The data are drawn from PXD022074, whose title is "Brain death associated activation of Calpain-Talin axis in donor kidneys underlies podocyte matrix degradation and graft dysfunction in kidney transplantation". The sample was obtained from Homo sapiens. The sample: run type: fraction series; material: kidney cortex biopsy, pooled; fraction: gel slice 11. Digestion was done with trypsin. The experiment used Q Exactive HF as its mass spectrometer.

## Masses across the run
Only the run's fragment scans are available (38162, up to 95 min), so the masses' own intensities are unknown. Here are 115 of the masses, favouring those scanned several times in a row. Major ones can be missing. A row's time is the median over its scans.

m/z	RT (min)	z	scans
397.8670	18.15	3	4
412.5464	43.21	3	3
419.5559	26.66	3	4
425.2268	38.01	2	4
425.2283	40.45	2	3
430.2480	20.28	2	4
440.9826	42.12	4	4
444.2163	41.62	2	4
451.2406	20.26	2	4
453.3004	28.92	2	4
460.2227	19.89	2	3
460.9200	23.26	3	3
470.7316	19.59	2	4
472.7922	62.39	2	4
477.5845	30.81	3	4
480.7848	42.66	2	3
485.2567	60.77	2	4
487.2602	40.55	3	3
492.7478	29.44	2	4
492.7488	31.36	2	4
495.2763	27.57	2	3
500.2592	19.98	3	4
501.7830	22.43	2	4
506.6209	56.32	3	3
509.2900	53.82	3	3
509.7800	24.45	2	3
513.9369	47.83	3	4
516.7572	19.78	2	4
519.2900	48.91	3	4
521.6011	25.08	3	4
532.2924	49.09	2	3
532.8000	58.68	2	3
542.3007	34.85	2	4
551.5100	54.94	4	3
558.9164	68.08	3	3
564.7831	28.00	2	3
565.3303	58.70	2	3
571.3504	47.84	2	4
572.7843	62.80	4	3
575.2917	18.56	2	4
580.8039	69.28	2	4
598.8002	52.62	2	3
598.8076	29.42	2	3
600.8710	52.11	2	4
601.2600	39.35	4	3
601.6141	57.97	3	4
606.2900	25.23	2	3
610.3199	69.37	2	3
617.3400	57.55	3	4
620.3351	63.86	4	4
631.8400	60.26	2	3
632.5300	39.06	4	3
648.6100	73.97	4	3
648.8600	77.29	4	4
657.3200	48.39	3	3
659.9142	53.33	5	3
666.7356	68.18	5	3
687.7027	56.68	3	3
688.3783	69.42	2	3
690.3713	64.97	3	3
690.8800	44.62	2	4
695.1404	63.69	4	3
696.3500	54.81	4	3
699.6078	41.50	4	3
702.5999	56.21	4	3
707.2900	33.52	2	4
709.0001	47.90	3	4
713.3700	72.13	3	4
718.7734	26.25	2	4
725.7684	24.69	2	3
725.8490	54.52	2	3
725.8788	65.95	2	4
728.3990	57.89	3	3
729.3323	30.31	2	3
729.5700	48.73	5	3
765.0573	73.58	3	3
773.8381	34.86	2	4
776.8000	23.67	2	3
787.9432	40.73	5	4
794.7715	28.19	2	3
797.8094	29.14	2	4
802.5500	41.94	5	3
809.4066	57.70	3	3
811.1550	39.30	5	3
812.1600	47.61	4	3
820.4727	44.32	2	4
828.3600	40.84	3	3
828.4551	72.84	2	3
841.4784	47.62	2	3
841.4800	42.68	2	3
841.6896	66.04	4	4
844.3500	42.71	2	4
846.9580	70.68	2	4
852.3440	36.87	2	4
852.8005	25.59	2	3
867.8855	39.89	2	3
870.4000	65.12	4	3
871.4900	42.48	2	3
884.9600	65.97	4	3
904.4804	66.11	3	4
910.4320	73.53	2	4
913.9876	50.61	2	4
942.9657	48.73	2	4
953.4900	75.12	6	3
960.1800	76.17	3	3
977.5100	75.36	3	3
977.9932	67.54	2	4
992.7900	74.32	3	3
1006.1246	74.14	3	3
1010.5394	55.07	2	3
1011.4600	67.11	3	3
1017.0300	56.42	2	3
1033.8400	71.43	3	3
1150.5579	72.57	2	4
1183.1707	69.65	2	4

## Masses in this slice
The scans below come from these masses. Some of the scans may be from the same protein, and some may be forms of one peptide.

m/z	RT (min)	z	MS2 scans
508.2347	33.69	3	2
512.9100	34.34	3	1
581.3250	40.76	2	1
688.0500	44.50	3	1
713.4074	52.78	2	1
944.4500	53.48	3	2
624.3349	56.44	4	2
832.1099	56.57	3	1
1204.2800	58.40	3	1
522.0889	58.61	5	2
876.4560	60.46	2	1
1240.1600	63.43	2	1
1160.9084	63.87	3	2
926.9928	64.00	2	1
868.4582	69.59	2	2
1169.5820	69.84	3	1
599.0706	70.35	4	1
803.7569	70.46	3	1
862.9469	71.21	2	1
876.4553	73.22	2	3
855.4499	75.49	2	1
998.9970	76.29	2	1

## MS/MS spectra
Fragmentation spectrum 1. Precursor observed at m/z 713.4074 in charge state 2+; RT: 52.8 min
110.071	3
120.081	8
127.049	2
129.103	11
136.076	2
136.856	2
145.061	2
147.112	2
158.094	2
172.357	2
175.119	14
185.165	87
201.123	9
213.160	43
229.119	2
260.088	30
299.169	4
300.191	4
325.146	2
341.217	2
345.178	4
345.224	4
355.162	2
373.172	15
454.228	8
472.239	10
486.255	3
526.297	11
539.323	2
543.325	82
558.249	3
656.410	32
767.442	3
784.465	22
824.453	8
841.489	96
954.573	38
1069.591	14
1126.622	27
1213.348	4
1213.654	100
Proposed sequence: VLSGDLGQLPTGIR (99%)
Labelled peaks: 1213.654: y12, 841.489: y8, 185.165: a2, 543.325: y5, 213.160: b2, 954.573: y9, 656.410: y6, 260.088: int. SGD, 1126.622: y11, 784.465: y7, 373.172: int. LSGD, 175.119: y1, 1069.591: y10, 526.297: y5-NH3, 472.239: b5, 201.123: int. LS, 454.228: b5-H2O, 300.191: b3, 345.224: y3, 299.169: int. LGQ, 767.442: y7-NH3, 145.061: int. SG, 158.094: y1-NH3, 229.119: int. DL, 127.049: int. SG-H2O

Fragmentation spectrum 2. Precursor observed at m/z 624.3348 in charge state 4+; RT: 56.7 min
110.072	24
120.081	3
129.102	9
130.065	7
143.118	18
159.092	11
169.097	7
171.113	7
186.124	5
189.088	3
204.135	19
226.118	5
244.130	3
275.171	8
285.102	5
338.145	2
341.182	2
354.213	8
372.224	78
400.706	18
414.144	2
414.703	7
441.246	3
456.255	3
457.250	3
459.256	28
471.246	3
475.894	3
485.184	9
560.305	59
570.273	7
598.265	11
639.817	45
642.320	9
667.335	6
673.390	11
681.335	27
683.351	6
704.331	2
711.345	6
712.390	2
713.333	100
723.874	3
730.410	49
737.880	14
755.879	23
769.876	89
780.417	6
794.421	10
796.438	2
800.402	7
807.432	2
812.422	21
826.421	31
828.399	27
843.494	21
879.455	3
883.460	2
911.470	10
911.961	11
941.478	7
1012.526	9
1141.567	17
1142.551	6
Proposed sequence: LARDEGWLAEHM(ox)LILGITSPAGK (99%)
Labelled peaks: 713.333: b12++, 769.876: b13++, 372.224: y4, 560.305: y6, 730.410: y8, 639.817: b11++, 826.421: b14++, 459.256: y5, 828.399: b7, 110.072: imm. H, 843.494: y9, 204.135: y2, 143.118: int. LG-CO, 1141.567: b10, 673.390: y7, 159.092: imm. W, 794.421: y22+++, 911.470: b16++, 642.320: b6, 485.184: int. AEHM(ox), 1012.526: b9, 129.102: y1-H2O, 354.213: y4-H2O, 275.171: y3, 941.478: b8, 800.402: a7, 414.703: b7++, 171.113: int. LG, 169.097: int. PA, 285.102: int. HM(ox), 226.118: int. PAG, 186.124: y2-H2O, 456.255: b4, 189.088: int. TS, 471.246: b8++, 441.246: y5-H2O, 475.894: b12+++, 414.144: int. EHM(ox), 338.145: int. AEH, 712.390: y8-H2O, 704.331: b12-H2O++

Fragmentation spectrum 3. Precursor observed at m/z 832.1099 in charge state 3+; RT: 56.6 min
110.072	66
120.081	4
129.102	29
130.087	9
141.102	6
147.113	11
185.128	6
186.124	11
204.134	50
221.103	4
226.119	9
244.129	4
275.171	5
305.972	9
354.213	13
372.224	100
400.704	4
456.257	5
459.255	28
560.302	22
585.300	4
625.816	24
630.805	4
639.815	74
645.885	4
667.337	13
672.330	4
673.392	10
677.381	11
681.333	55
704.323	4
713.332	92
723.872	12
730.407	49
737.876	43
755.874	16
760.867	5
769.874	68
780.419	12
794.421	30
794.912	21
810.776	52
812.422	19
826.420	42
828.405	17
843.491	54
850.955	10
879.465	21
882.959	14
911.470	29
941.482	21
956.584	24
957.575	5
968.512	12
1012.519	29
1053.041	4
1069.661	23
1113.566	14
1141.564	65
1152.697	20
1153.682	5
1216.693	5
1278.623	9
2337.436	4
Same neutral mass as scan 2, at another charge and at about the same time. Recurring here: that scan's y2, y3, y4, y5, y6, y7, y8 and y9.
Proposed sequence: LARDEGWLAEHM(ox)LILGITSPAGK (99%)
Labelled peaks: 372.224: y4, 713.332: b12++, 639.815: b11++, 769.874: b13++, 110.072: imm. H, 1141.564: b10, 843.491: y9, 810.776: precursor-CH4SO+++, 204.134: y2, 730.407: y8, 826.420: b14++, 1012.519: b9, 129.102: y1-H2O, 911.470: b16++, 459.255: y5, 956.584: y10, 1069.661: y11, 560.302: y6, 941.482: b8, 1152.697: y12-CH4SO, 828.405: b7, 882.959: b15++, 1113.566: a10, 354.213: y4-H2O, 147.113: y1, 677.381: y13++, 186.124: y2-H2O, 673.392: y7, 226.119: int. PAG, 130.087: y1-NH3, 1278.623: b11, 185.128: b2, 275.171: y3, 456.257: b4, 1216.693: y12, 760.867: b13-H2O++, 585.300: b5, 704.323: b12-H2O++, 630.805: b11-H2O++, 1053.041: b19-H2O++

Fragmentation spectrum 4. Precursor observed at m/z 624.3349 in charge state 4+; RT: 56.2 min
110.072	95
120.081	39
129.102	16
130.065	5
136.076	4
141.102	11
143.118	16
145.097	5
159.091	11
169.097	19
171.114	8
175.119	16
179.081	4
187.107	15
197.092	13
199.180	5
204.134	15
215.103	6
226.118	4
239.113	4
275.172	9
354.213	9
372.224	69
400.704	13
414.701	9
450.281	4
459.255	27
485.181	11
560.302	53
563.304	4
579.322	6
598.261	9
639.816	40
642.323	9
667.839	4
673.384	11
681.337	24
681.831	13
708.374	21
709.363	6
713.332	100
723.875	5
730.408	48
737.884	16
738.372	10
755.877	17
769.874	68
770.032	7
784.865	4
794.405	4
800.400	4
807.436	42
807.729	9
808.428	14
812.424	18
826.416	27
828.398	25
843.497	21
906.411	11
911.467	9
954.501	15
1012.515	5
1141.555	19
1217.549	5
Same precursor as scan 2 and at about the same time. The peaks in common include that scan's y3, y4, y5, y6, y7, y8, y9 and y22+++.
Proposed sequence: LARDEGWLAEHM(ox)LILGITSPAGK (99%)
Labelled peaks: 713.332: b12++, 110.072: imm. H, 372.224: y4, 769.874: b13++, 560.302: y6, 730.408: y8, 639.816: b11++, 826.416: b14++, 459.255: y5, 828.398: b7, 708.374: b19+++, 843.497: y9, 1141.555: b10, 169.097: int. PA, 129.102: y1-H2O, 143.118: int. LG-CO, 204.134: y2, 187.107: y2-NH3, 159.091: imm. W, 673.384: y7, 141.102: int. PA-CO, 485.181: int. AEHM(ox), 275.172: y3, 354.213: y4-H2O, 642.323: b6, 911.467: b16++, 414.701: b7++, 171.114: int. LG, 1012.515: b9, 794.405: y22+++, 226.118: int. PAG, 800.400: a7

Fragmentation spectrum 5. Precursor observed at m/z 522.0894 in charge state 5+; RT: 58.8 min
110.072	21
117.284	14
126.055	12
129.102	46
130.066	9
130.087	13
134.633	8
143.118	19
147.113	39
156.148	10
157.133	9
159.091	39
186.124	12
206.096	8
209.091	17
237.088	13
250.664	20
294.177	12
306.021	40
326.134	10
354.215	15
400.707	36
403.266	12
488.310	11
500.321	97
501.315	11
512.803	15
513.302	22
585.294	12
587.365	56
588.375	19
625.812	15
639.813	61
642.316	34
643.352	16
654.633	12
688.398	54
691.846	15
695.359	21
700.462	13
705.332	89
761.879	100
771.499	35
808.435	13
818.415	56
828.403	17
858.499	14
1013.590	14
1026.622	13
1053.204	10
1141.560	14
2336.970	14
Against scan 4, the neutral mass is about 112.10 Da heavier. Shared peaks include scan 4's b6, b7, b10 and b11++.
Proposed sequence: LARDEGWLAEHMLILGITSPAGKK (99%)
Labelled peaks: 761.879: b13++, 500.321: y5, 705.332: b12++, 639.813: b11++, 818.415: b14++, 688.398: y7, 129.102: y1-H2O, 147.113: y1, 159.091: imm. W, 642.316: b6, 110.072: imm. H, 250.664: y5++, 828.403: b7, 354.215: int. PAGK, 1141.560: b10, 858.499: y9, 130.087: y1-NH3, 403.266: y4, 186.124: int. GK, 294.177: y6++, 585.294: b5, 157.133: a2

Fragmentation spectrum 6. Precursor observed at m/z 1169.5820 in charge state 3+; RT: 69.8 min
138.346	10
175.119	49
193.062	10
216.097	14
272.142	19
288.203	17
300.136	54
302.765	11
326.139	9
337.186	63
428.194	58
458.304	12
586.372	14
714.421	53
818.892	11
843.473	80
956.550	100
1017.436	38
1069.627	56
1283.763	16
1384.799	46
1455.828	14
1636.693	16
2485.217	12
Proposed sequence: (+26)-LC(cam)QPEGIHIC(cam)DGTEAENTATLTLLEQQGLIR (40%)
Labelled peaks: 956.550: y8, 843.473: y7, 428.194: b3, 1069.627: y9, 300.136: b2, 714.421: y6, 175.119: y1, 1384.799: y12, 1017.436: b18-H2O++, 272.142: a2, 288.203: y2, 1636.693: b14, 1283.763: y11, 1455.828: y13, 216.097: int. NT, 586.372: y5, 458.304: y4

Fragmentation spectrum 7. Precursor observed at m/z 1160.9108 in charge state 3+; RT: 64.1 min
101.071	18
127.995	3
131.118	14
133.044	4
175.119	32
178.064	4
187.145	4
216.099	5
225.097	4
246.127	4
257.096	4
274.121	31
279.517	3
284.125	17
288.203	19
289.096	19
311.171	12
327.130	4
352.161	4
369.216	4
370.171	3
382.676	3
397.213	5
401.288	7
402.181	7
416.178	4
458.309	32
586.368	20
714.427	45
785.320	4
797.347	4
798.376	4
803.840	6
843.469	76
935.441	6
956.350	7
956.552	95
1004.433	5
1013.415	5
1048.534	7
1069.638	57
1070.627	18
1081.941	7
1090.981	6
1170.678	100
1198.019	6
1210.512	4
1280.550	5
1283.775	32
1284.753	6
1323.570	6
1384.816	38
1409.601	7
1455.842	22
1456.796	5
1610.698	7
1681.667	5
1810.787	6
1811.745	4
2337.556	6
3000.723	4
Proposed sequence: LC(cam)QPEGIHIC(cam)DGTEAENTATLTLLEQQGLIR (99%)
Labelled peaks: 1170.678: y10, 956.552: y8, 843.469: y7, 1069.638: y9, 714.427: y6, 1384.816: y12, 458.309: y4, 175.119: y1, 1283.775: y11, 274.121: b2, 1455.842: y13, 586.368: y5, 289.096: int. C(cam)Q, 288.203: y2, 101.071: imm. Q, 284.125: int. PEG, 402.181: b3, 401.288: y3, 1610.698: b14, 1048.534: b9, 1323.570: b11, 1810.787: b16, 935.441: b8, 1198.019: b22-NH3++, 216.099: int. NT, 1004.433: b18-H2O++, 133.044: imm. C(cam), 246.127: a2, 798.376: b7, 797.347: b14-NH3++, 416.178: int. AENT

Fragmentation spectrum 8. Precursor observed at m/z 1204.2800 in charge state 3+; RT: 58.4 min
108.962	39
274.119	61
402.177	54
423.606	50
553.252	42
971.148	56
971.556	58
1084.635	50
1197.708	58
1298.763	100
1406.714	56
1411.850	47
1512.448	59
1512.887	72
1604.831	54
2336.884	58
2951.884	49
Proposed sequence: LC(cam)QPEGIHIC(cam)DGTEAENTATLTLLEQQGLIRK with an M+2 precursor (70%); else LC(cam)QPEGIHIC(cam)DGTEAEN(deam)TATLTLLEQQGLIRK with an M+1 precursor (15%)
Deamidation and a 13C precursor both add about 1 Da.
Labelled peaks (best match): 1298.763: y11, 1512.887: y13, 274.119: b2, 971.556: y8, 1197.708: y10, 402.177: b3, 1084.635: y9, 1411.850: y12

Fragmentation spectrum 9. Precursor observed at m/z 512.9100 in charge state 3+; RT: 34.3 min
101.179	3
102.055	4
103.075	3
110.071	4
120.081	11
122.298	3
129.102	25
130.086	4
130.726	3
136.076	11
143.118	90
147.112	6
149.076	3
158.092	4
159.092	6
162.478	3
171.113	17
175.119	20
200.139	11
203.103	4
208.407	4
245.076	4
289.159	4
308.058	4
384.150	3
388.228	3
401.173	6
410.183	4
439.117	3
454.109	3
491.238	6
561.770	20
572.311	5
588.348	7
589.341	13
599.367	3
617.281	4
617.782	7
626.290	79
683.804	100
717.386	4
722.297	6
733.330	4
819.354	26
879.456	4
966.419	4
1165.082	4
Proposed sequence: AVDERFPGC(pam)MQGR (75%)
Labelled peaks: 683.804: y11++, 143.118: a2, 626.290: y10++, 819.354: y7, 175.119: y1, 561.770: y9++, 171.113: b2, 120.081: imm. F, 617.782: y10-NH3++, 722.297: y6, 491.238: y4, 158.092: y1-NH3, 410.183: y7++, 102.055: imm. E, 617.281: y10-H2O++, 966.419: y8, 733.330: y12++, 245.076: int. DE

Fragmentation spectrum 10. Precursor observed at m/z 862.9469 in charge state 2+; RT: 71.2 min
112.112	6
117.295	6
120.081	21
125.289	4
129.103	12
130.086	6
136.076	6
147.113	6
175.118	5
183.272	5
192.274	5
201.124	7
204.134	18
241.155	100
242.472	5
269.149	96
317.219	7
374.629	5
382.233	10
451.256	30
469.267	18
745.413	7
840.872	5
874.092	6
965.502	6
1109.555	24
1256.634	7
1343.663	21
Proposed sequence: (+26)-EIISFGSGYGGNSLLGK (90%)
Labelled peaks: 241.155: a2, 269.149: b2, 451.256: b4-H2O, 1109.555: y12, 1343.663: y14, 120.081: imm. F, 469.267: b4, 204.134: y2, 129.103: y1-H2O, 382.233: b3, 201.124: int. IS, 1256.634: y13, 317.219: y3, 745.413: y8, 147.113: y1, 965.502: y10, 136.076: imm. Y, 130.086: y1-NH3

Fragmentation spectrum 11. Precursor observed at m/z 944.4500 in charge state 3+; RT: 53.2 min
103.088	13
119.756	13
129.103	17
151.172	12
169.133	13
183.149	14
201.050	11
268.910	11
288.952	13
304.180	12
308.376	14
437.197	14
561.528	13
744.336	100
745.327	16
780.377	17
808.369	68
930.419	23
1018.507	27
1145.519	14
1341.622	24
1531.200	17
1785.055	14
Proposed sequence: (+26)-C(cam)LHSVGQPLTGQGEPVSQWPC(cam)NPEK (35%)
Labelled peaks: 744.336: y6, 808.369: b7, 1018.507: b9, 1341.622: y11, 930.419: y7, 129.103: y1-H2O, 437.197: b3, 1145.519: y9

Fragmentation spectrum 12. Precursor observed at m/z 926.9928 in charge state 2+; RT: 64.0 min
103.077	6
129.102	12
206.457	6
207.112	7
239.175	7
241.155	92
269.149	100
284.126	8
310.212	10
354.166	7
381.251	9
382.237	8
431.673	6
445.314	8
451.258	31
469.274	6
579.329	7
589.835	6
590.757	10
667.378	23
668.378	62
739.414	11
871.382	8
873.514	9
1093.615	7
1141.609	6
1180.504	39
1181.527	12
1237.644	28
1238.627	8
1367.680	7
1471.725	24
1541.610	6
Proposed sequence: (+26)-EIISFGSGYGGNSLLGKK (40%)
Labelled peaks: 269.149: b2, 241.155: a2, 451.258: b4-H2O, 1237.644: y13, 1471.725: y15, 129.102: y1-H2O, 873.514: y9, 445.314: y4, 382.237: b3, 1093.615: y11, 1367.680: y14-NH3, 469.274: b4

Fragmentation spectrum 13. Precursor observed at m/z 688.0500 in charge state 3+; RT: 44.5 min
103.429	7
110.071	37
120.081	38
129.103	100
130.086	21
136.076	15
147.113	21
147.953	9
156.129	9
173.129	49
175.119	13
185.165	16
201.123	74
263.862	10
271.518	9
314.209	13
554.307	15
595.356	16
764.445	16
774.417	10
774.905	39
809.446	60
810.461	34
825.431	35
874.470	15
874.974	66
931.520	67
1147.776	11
Proposed sequence: TVIVTPSQ(deam)RDTVPLPPGGAR (80%)
Labelled peaks: 201.123: b2, 931.520: y18++, 874.974: y17++, 809.446: b8-H2O, 173.129: a2, 774.905: y15++, 825.431: y16++, 764.445: y8, 554.307: y6, 175.119: y1, 314.209: b3

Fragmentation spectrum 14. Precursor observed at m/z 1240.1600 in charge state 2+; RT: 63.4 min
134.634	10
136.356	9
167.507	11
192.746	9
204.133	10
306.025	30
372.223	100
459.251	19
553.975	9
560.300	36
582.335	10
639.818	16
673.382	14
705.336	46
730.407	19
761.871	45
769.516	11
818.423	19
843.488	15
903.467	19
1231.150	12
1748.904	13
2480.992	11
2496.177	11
Proposed sequence: LARDEGWLAEHMLILGITSPAGK with an M+1 precursor (90%)
Labelled peaks: 372.223: y4, 705.336: b12++, 761.871: b13++, 560.300: y6, 903.467: b16++, 818.423: b14++, 730.407: y8, 459.251: y5, 639.818: b11++, 843.488: y9, 673.382: y7, 1748.904: b15, 1231.150: precursor-NH3++, 204.133: y2

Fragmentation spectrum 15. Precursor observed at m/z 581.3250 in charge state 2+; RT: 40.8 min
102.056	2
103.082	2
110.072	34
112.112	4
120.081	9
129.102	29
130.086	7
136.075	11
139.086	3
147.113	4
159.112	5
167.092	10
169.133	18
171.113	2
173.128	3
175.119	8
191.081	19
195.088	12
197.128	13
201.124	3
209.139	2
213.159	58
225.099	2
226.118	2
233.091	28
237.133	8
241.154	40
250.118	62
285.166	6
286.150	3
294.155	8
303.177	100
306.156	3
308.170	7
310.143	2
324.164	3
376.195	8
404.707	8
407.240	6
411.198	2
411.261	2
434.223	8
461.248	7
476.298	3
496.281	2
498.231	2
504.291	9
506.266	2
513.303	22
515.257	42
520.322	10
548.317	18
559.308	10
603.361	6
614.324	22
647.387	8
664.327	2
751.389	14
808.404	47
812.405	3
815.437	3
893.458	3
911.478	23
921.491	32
Proposed sequence: (+26)-TLIGHVPDQR (80%)
Labelled peaks: 303.177: y2, 213.159: a2, 808.404: y7, 515.257: y4, 241.154: b2, 110.072: imm. H, 921.491: y8, 614.324: y5, 169.133: int. VP-CO, 548.317: b5, 751.389: y6, 197.128: int. VP, 195.088: int. GH, 520.322: a5, 167.092: int. GH-CO, 175.119: y1, 647.387: b6, 294.155: int. GHV, 237.133: int. HV, 376.195: y6++, 404.707: y7++, 308.170: int. IGH, 461.248: y8++, 407.240: int. IGHV, 285.166: y2-H2O, 286.150: y2-NH3, 498.231: y4-NH3, 411.261: b4, 209.139: int. HV-CO, 171.113: int. IG

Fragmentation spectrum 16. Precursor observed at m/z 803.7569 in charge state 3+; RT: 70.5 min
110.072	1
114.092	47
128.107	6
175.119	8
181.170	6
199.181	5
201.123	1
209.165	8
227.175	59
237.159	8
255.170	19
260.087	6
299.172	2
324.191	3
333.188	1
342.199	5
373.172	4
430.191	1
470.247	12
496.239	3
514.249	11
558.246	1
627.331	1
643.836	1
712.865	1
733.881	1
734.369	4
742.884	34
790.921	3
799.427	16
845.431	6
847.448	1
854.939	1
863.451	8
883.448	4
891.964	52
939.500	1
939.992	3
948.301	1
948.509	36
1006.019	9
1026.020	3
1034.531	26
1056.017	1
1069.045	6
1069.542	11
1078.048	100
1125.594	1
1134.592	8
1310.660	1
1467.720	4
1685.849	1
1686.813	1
Proposed sequence: (ac)-VLSGDLGQLPTGIRDFVEHSAR (80%)
Labelled peaks: 1078.048: y20++, 227.175: a2, 891.964: y16++, 114.092: a1, 948.509: y17++, 742.884: y13++, 1034.531: y19++, 255.170: b2, 799.427: y14++, 470.247: y4, 514.249: b5, 1069.542: y20-NH3++, 1006.019: y18++, 1134.592: y21++, 175.119: y1, 237.159: b2-H2O, 863.451: y15++, 845.431: y7, 1069.045: y20-H2O++, 260.087: int. SGD, 342.199: b3, 373.172: int. LSGD, 734.369: y13-NH3++, 883.448: y16-NH3++, 1467.720: y13-NH3, 1026.020: y19-NH3++, 324.191: b3-H2O, 939.992: y17-NH3++, 496.239: b5-H2O, 790.921: y14-NH3++, 299.172: int. LGQ, 643.836: y11++, 854.939: y15-NH3++, 627.331: b6, 1125.594: y21-H2O++, 201.123: int. LS, 733.881: y13-H2O++, 847.448: b16-H2O++, 110.072: imm. H, 939.500: y17-H2O++, 333.188: y3

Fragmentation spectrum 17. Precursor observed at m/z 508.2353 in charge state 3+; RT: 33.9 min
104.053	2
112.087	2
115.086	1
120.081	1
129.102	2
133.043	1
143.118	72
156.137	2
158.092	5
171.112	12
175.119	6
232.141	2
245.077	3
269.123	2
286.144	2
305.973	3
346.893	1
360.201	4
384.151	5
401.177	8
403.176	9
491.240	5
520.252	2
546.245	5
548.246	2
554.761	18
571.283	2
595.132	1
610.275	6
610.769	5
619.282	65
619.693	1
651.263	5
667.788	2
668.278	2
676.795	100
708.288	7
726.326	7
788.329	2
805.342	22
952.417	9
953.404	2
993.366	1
Proposed sequence: AVDERFPGC(cam)MQGR (99%)
Labelled peaks: 676.795: y11++, 143.118: a2, 619.282: y10++, 805.342: y7, 554.761: y9++, 171.112: b2, 403.176: y7++, 952.417: y8, 401.177: int. DER, 708.288: y6, 726.326: y12++, 175.119: y1, 610.275: y10-H2O++, 491.240: y4, 158.092: y1-NH3, 546.245: y9-NH3++, 651.263: y5, 610.769: y10-NH3++, 360.201: y3, 245.077: int. DE, 548.246: int. DERF, 104.053: imm. M, 286.144: b3, 668.278: y11-NH3++, 232.141: y2, 571.283: b5, 667.788: y11-H2O++, 112.087: imm. R-NH3, 788.329: y7-NH3, 133.043: imm. C(cam), 120.081: imm. F

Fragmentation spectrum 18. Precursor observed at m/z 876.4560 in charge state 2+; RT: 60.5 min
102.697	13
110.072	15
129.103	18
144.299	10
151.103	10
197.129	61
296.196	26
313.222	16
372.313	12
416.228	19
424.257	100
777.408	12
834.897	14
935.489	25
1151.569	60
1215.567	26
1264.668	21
Proposed sequence: (+26)-IGVQLTDSAYVVASM(ox)R (40%)
Labelled peaks: 424.257: b4, 197.129: b2, 1151.569: y11-CH4SO, 1215.567: y11, 296.196: b3, 935.489: y9-CH4SO, 416.228: y4-CH4SO

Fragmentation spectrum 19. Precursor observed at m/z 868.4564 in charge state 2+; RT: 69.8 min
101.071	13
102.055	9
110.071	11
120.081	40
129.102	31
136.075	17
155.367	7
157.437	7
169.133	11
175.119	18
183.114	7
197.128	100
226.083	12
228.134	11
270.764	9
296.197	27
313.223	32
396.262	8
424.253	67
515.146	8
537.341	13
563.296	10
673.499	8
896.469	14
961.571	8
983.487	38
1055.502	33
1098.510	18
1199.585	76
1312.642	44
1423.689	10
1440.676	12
Proposed sequence: (+26)-IGVQLTDSAYVVASMR (90%)
Labelled peaks: 197.128: b2, 1199.585: y11, 424.253: b4, 1312.642: y12, 983.487: y9, 296.197: b3, 1098.510: y10, 175.119: y1, 136.075: imm. Y, 896.469: y8, 537.341: b5, 101.071: imm. Q, 228.134: int. VQ, 169.133: a2, 563.296: y5, 1423.689: y13-NH3, 396.262: a4

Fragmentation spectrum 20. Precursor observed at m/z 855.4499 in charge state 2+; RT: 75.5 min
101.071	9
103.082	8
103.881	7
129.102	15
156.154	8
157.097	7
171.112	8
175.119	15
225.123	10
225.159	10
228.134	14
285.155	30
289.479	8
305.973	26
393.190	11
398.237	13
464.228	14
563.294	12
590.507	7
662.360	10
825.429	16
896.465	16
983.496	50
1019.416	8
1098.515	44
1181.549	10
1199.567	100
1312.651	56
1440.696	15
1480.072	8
Against scan 19, the neutral mass is about 26.01 Da lighter. The peaks in common include scan 19's y1, y5, y8, y9, y10, y11 and y12. Moved by the same mass: scan 19's b2 to 171.112, b4 to 398.237.
Proposed sequence: IGVQLTDSAYVVASMR (99%)
Labelled peaks: 1199.567: y11, 1312.651: y12, 983.496: y9, 1098.515: y10, 285.155: int. GVQ, 896.465: y8, 825.429: y7, 1440.696: y13, 129.102: int. GV-CO, 175.119: y1, 228.134: int. VQ, 464.228: y4, 398.237: b4, 563.294: y5, 393.190: y3, 1181.549: y11-H2O, 662.360: y6, 101.071: imm. Q, 171.112: b2, 157.097: int. GV

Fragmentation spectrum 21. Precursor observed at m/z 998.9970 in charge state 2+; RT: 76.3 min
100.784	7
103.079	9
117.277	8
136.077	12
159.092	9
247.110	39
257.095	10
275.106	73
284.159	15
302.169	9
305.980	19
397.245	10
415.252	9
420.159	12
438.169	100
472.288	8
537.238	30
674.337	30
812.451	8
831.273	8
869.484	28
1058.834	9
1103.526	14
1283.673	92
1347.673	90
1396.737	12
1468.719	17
Proposed sequence: (ac)-TMYVLPFSM(ox)GPVGSPLSR (35%)
Labelled peaks: 438.169: b3, 1283.673: y13-CH4SO, 1347.673: y13, 275.106: b2, 247.110: a2, 537.238: b4, 674.337: y13++, 869.484: y9, 420.159: b3-H2O, 136.077: imm. Y, 257.095: b2-H2O, 472.288: y4

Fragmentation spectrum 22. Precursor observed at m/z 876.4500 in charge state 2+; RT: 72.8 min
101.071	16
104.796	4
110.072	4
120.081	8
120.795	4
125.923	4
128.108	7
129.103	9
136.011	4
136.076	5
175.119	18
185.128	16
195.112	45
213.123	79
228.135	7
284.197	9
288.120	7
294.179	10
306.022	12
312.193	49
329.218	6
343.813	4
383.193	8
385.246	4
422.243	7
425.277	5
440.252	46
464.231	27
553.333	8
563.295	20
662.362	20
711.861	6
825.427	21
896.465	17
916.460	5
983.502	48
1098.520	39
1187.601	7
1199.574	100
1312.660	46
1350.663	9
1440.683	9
Against scan 20, the neutral mass is about 42.00 Da heavier. Recurring here: that scan's y5, y6, y7, y8, y9, y10, y11 and y12.
Proposed sequence: (ac)-IGVQLTDSAYVVASMR (85%)
Labelled peaks: 1199.574: y11, 213.123: b2, 312.193: b3, 983.502: y9, 1312.660: y12, 440.252: b4, 195.112: b2-H2O, 1098.520: y10, 464.231: y4, 825.427: y7, 563.295: y5, 662.362: y6, 175.119: y1, 896.465: y8, 101.071: imm. Q, 185.128: a2, 294.179: b3-H2O, 284.197: a3, 553.333: b5, 422.243: b4-H2O, 228.135: int. VQ, 128.108: a1, 711.861: y13-H2O++, 136.076: imm. Y

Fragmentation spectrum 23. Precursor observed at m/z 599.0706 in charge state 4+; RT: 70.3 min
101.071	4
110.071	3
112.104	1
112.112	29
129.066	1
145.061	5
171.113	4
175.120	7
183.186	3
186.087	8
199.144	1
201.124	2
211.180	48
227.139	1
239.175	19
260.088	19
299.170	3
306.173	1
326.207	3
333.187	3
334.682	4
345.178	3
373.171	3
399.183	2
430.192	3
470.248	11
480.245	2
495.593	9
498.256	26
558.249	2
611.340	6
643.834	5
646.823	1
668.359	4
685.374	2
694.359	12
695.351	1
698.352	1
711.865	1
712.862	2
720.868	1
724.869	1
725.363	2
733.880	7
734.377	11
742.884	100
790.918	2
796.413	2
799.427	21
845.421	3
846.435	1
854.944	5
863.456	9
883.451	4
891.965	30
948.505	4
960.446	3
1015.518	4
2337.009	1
Proposed sequence: (+26)-VLSGDLGQLPTGIRDFVEHSAR (85%)
Labelled peaks: 742.884: y13++, 211.180: a2, 891.965: y16++, 498.256: b5, 799.427: y14++, 239.175: b2, 260.088: int. SGD, 694.359: y12++, 734.377: y13-NH3++, 470.248: y4, 495.593: y13+++, 863.456: y15++, 186.087: int. GQ, 175.120: y1, 733.880: y13-H2O++, 611.340: b6, 643.834: y11++, 854.944: y15-NH3++, 145.061: int. SG, 883.451: y16-NH3++, 668.359: b7, 948.505: y17++, 101.071: imm. Q, 171.113: int. LG, 333.187: y3, 299.170: int. LGQ, 845.421: y7, 373.171: int. LSGD, 326.207: b3, 110.071: imm. H, 960.446: y8, 201.124: int. LS, 796.413: b8, 480.245: b5-H2O, 790.918: y14-NH3++, 698.352: y6

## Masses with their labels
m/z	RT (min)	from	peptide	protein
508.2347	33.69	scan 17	AVDERFPGC(cam)MQGR	PCK2
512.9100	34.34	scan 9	AVDERFPGC(pam)MQGR (uncertain)	PCK2, if the peptide is right
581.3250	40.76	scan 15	(+26)-TLIGHVPDQR (uncertain)	PCK2, if the peptide is right
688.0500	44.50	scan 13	TVIVTPSQ(deam)RDTVPLPPGGAR (uncertain)	PCK2, if the peptide is right
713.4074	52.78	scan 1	VLSGDLGQLPTGIR	PCK2
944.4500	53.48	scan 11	(+26)-C(cam)LHSVGQPLTGQGEPVSQWPC(cam)NPEK (only a guess)	PCK2, if the peptide is right
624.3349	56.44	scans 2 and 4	LARDEGWLAEHM(ox)LILGITSPAGK	PCK2
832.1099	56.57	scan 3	LARDEGWLAEHM(ox)LILGITSPAGK	PCK2
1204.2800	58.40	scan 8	LC(cam)QPEGIHIC(cam)DGTEAENTATLTLLEQQGLIRK with an M+2 precursor (uncertain)	PCK2
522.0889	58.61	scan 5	LARDEGWLAEHMLILGITSPAGKK	PCK2
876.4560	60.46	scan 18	(+26)-IGVQLTDSAYVVASM(ox)R (only a guess)	PCK2, if the peptide is right
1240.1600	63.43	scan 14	LARDEGWLAEHMLILGITSPAGK with an M+1 precursor	PCK2
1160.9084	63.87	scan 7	LC(cam)QPEGIHIC(cam)DGTEAENTATLTLLEQQGLIR	PCK2
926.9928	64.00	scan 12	(+26)-EIISFGSGYGGNSLLGKK (only a guess)	PCK2 (or a close relative), if the peptide is right
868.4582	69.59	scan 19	(+26)-IGVQLTDSAYVVASMR	PCK2
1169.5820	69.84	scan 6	(+26)-LC(cam)QPEGIHIC(cam)DGTEAENTATLTLLEQQGLIR (only a guess)	PCK2, if the peptide is right
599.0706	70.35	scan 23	(+26)-VLSGDLGQLPTGIRDFVEHSAR	PCK2
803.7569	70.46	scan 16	(ac)-VLSGDLGQLPTGIRDFVEHSAR (uncertain)	PCK2, if the peptide is right
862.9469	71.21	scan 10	(+26)-EIISFGSGYGGNSLLGK	PCK2 (or a close relative)
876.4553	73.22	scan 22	(ac)-IGVQLTDSAYVVASMR	PCK2
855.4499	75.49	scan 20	IGVQLTDSAYVVASMR	PCK2
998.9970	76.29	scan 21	(ac)-TMYVLPFSM(ox)GPVGSPLSR (only a guess)	PCK2, if the peptide is right

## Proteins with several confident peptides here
- Scans 1, 2, 3, 4, 5, 7, 8, 10, 14, 17, 19, 20, 22 and 23: 9 peptides of Phosphoenolpyruvate carboxykinase [GTP], mitochondrial (PCK2, Q16822). These scans cover residues 32-85, 143-155, 174-189, 245-261 and 272-295 of its 640 residues. 1 of the peptides could also come from a close relative. Scans 6, 9, 11, 12, 13, 15, 16, 18 and 21 may belong here too.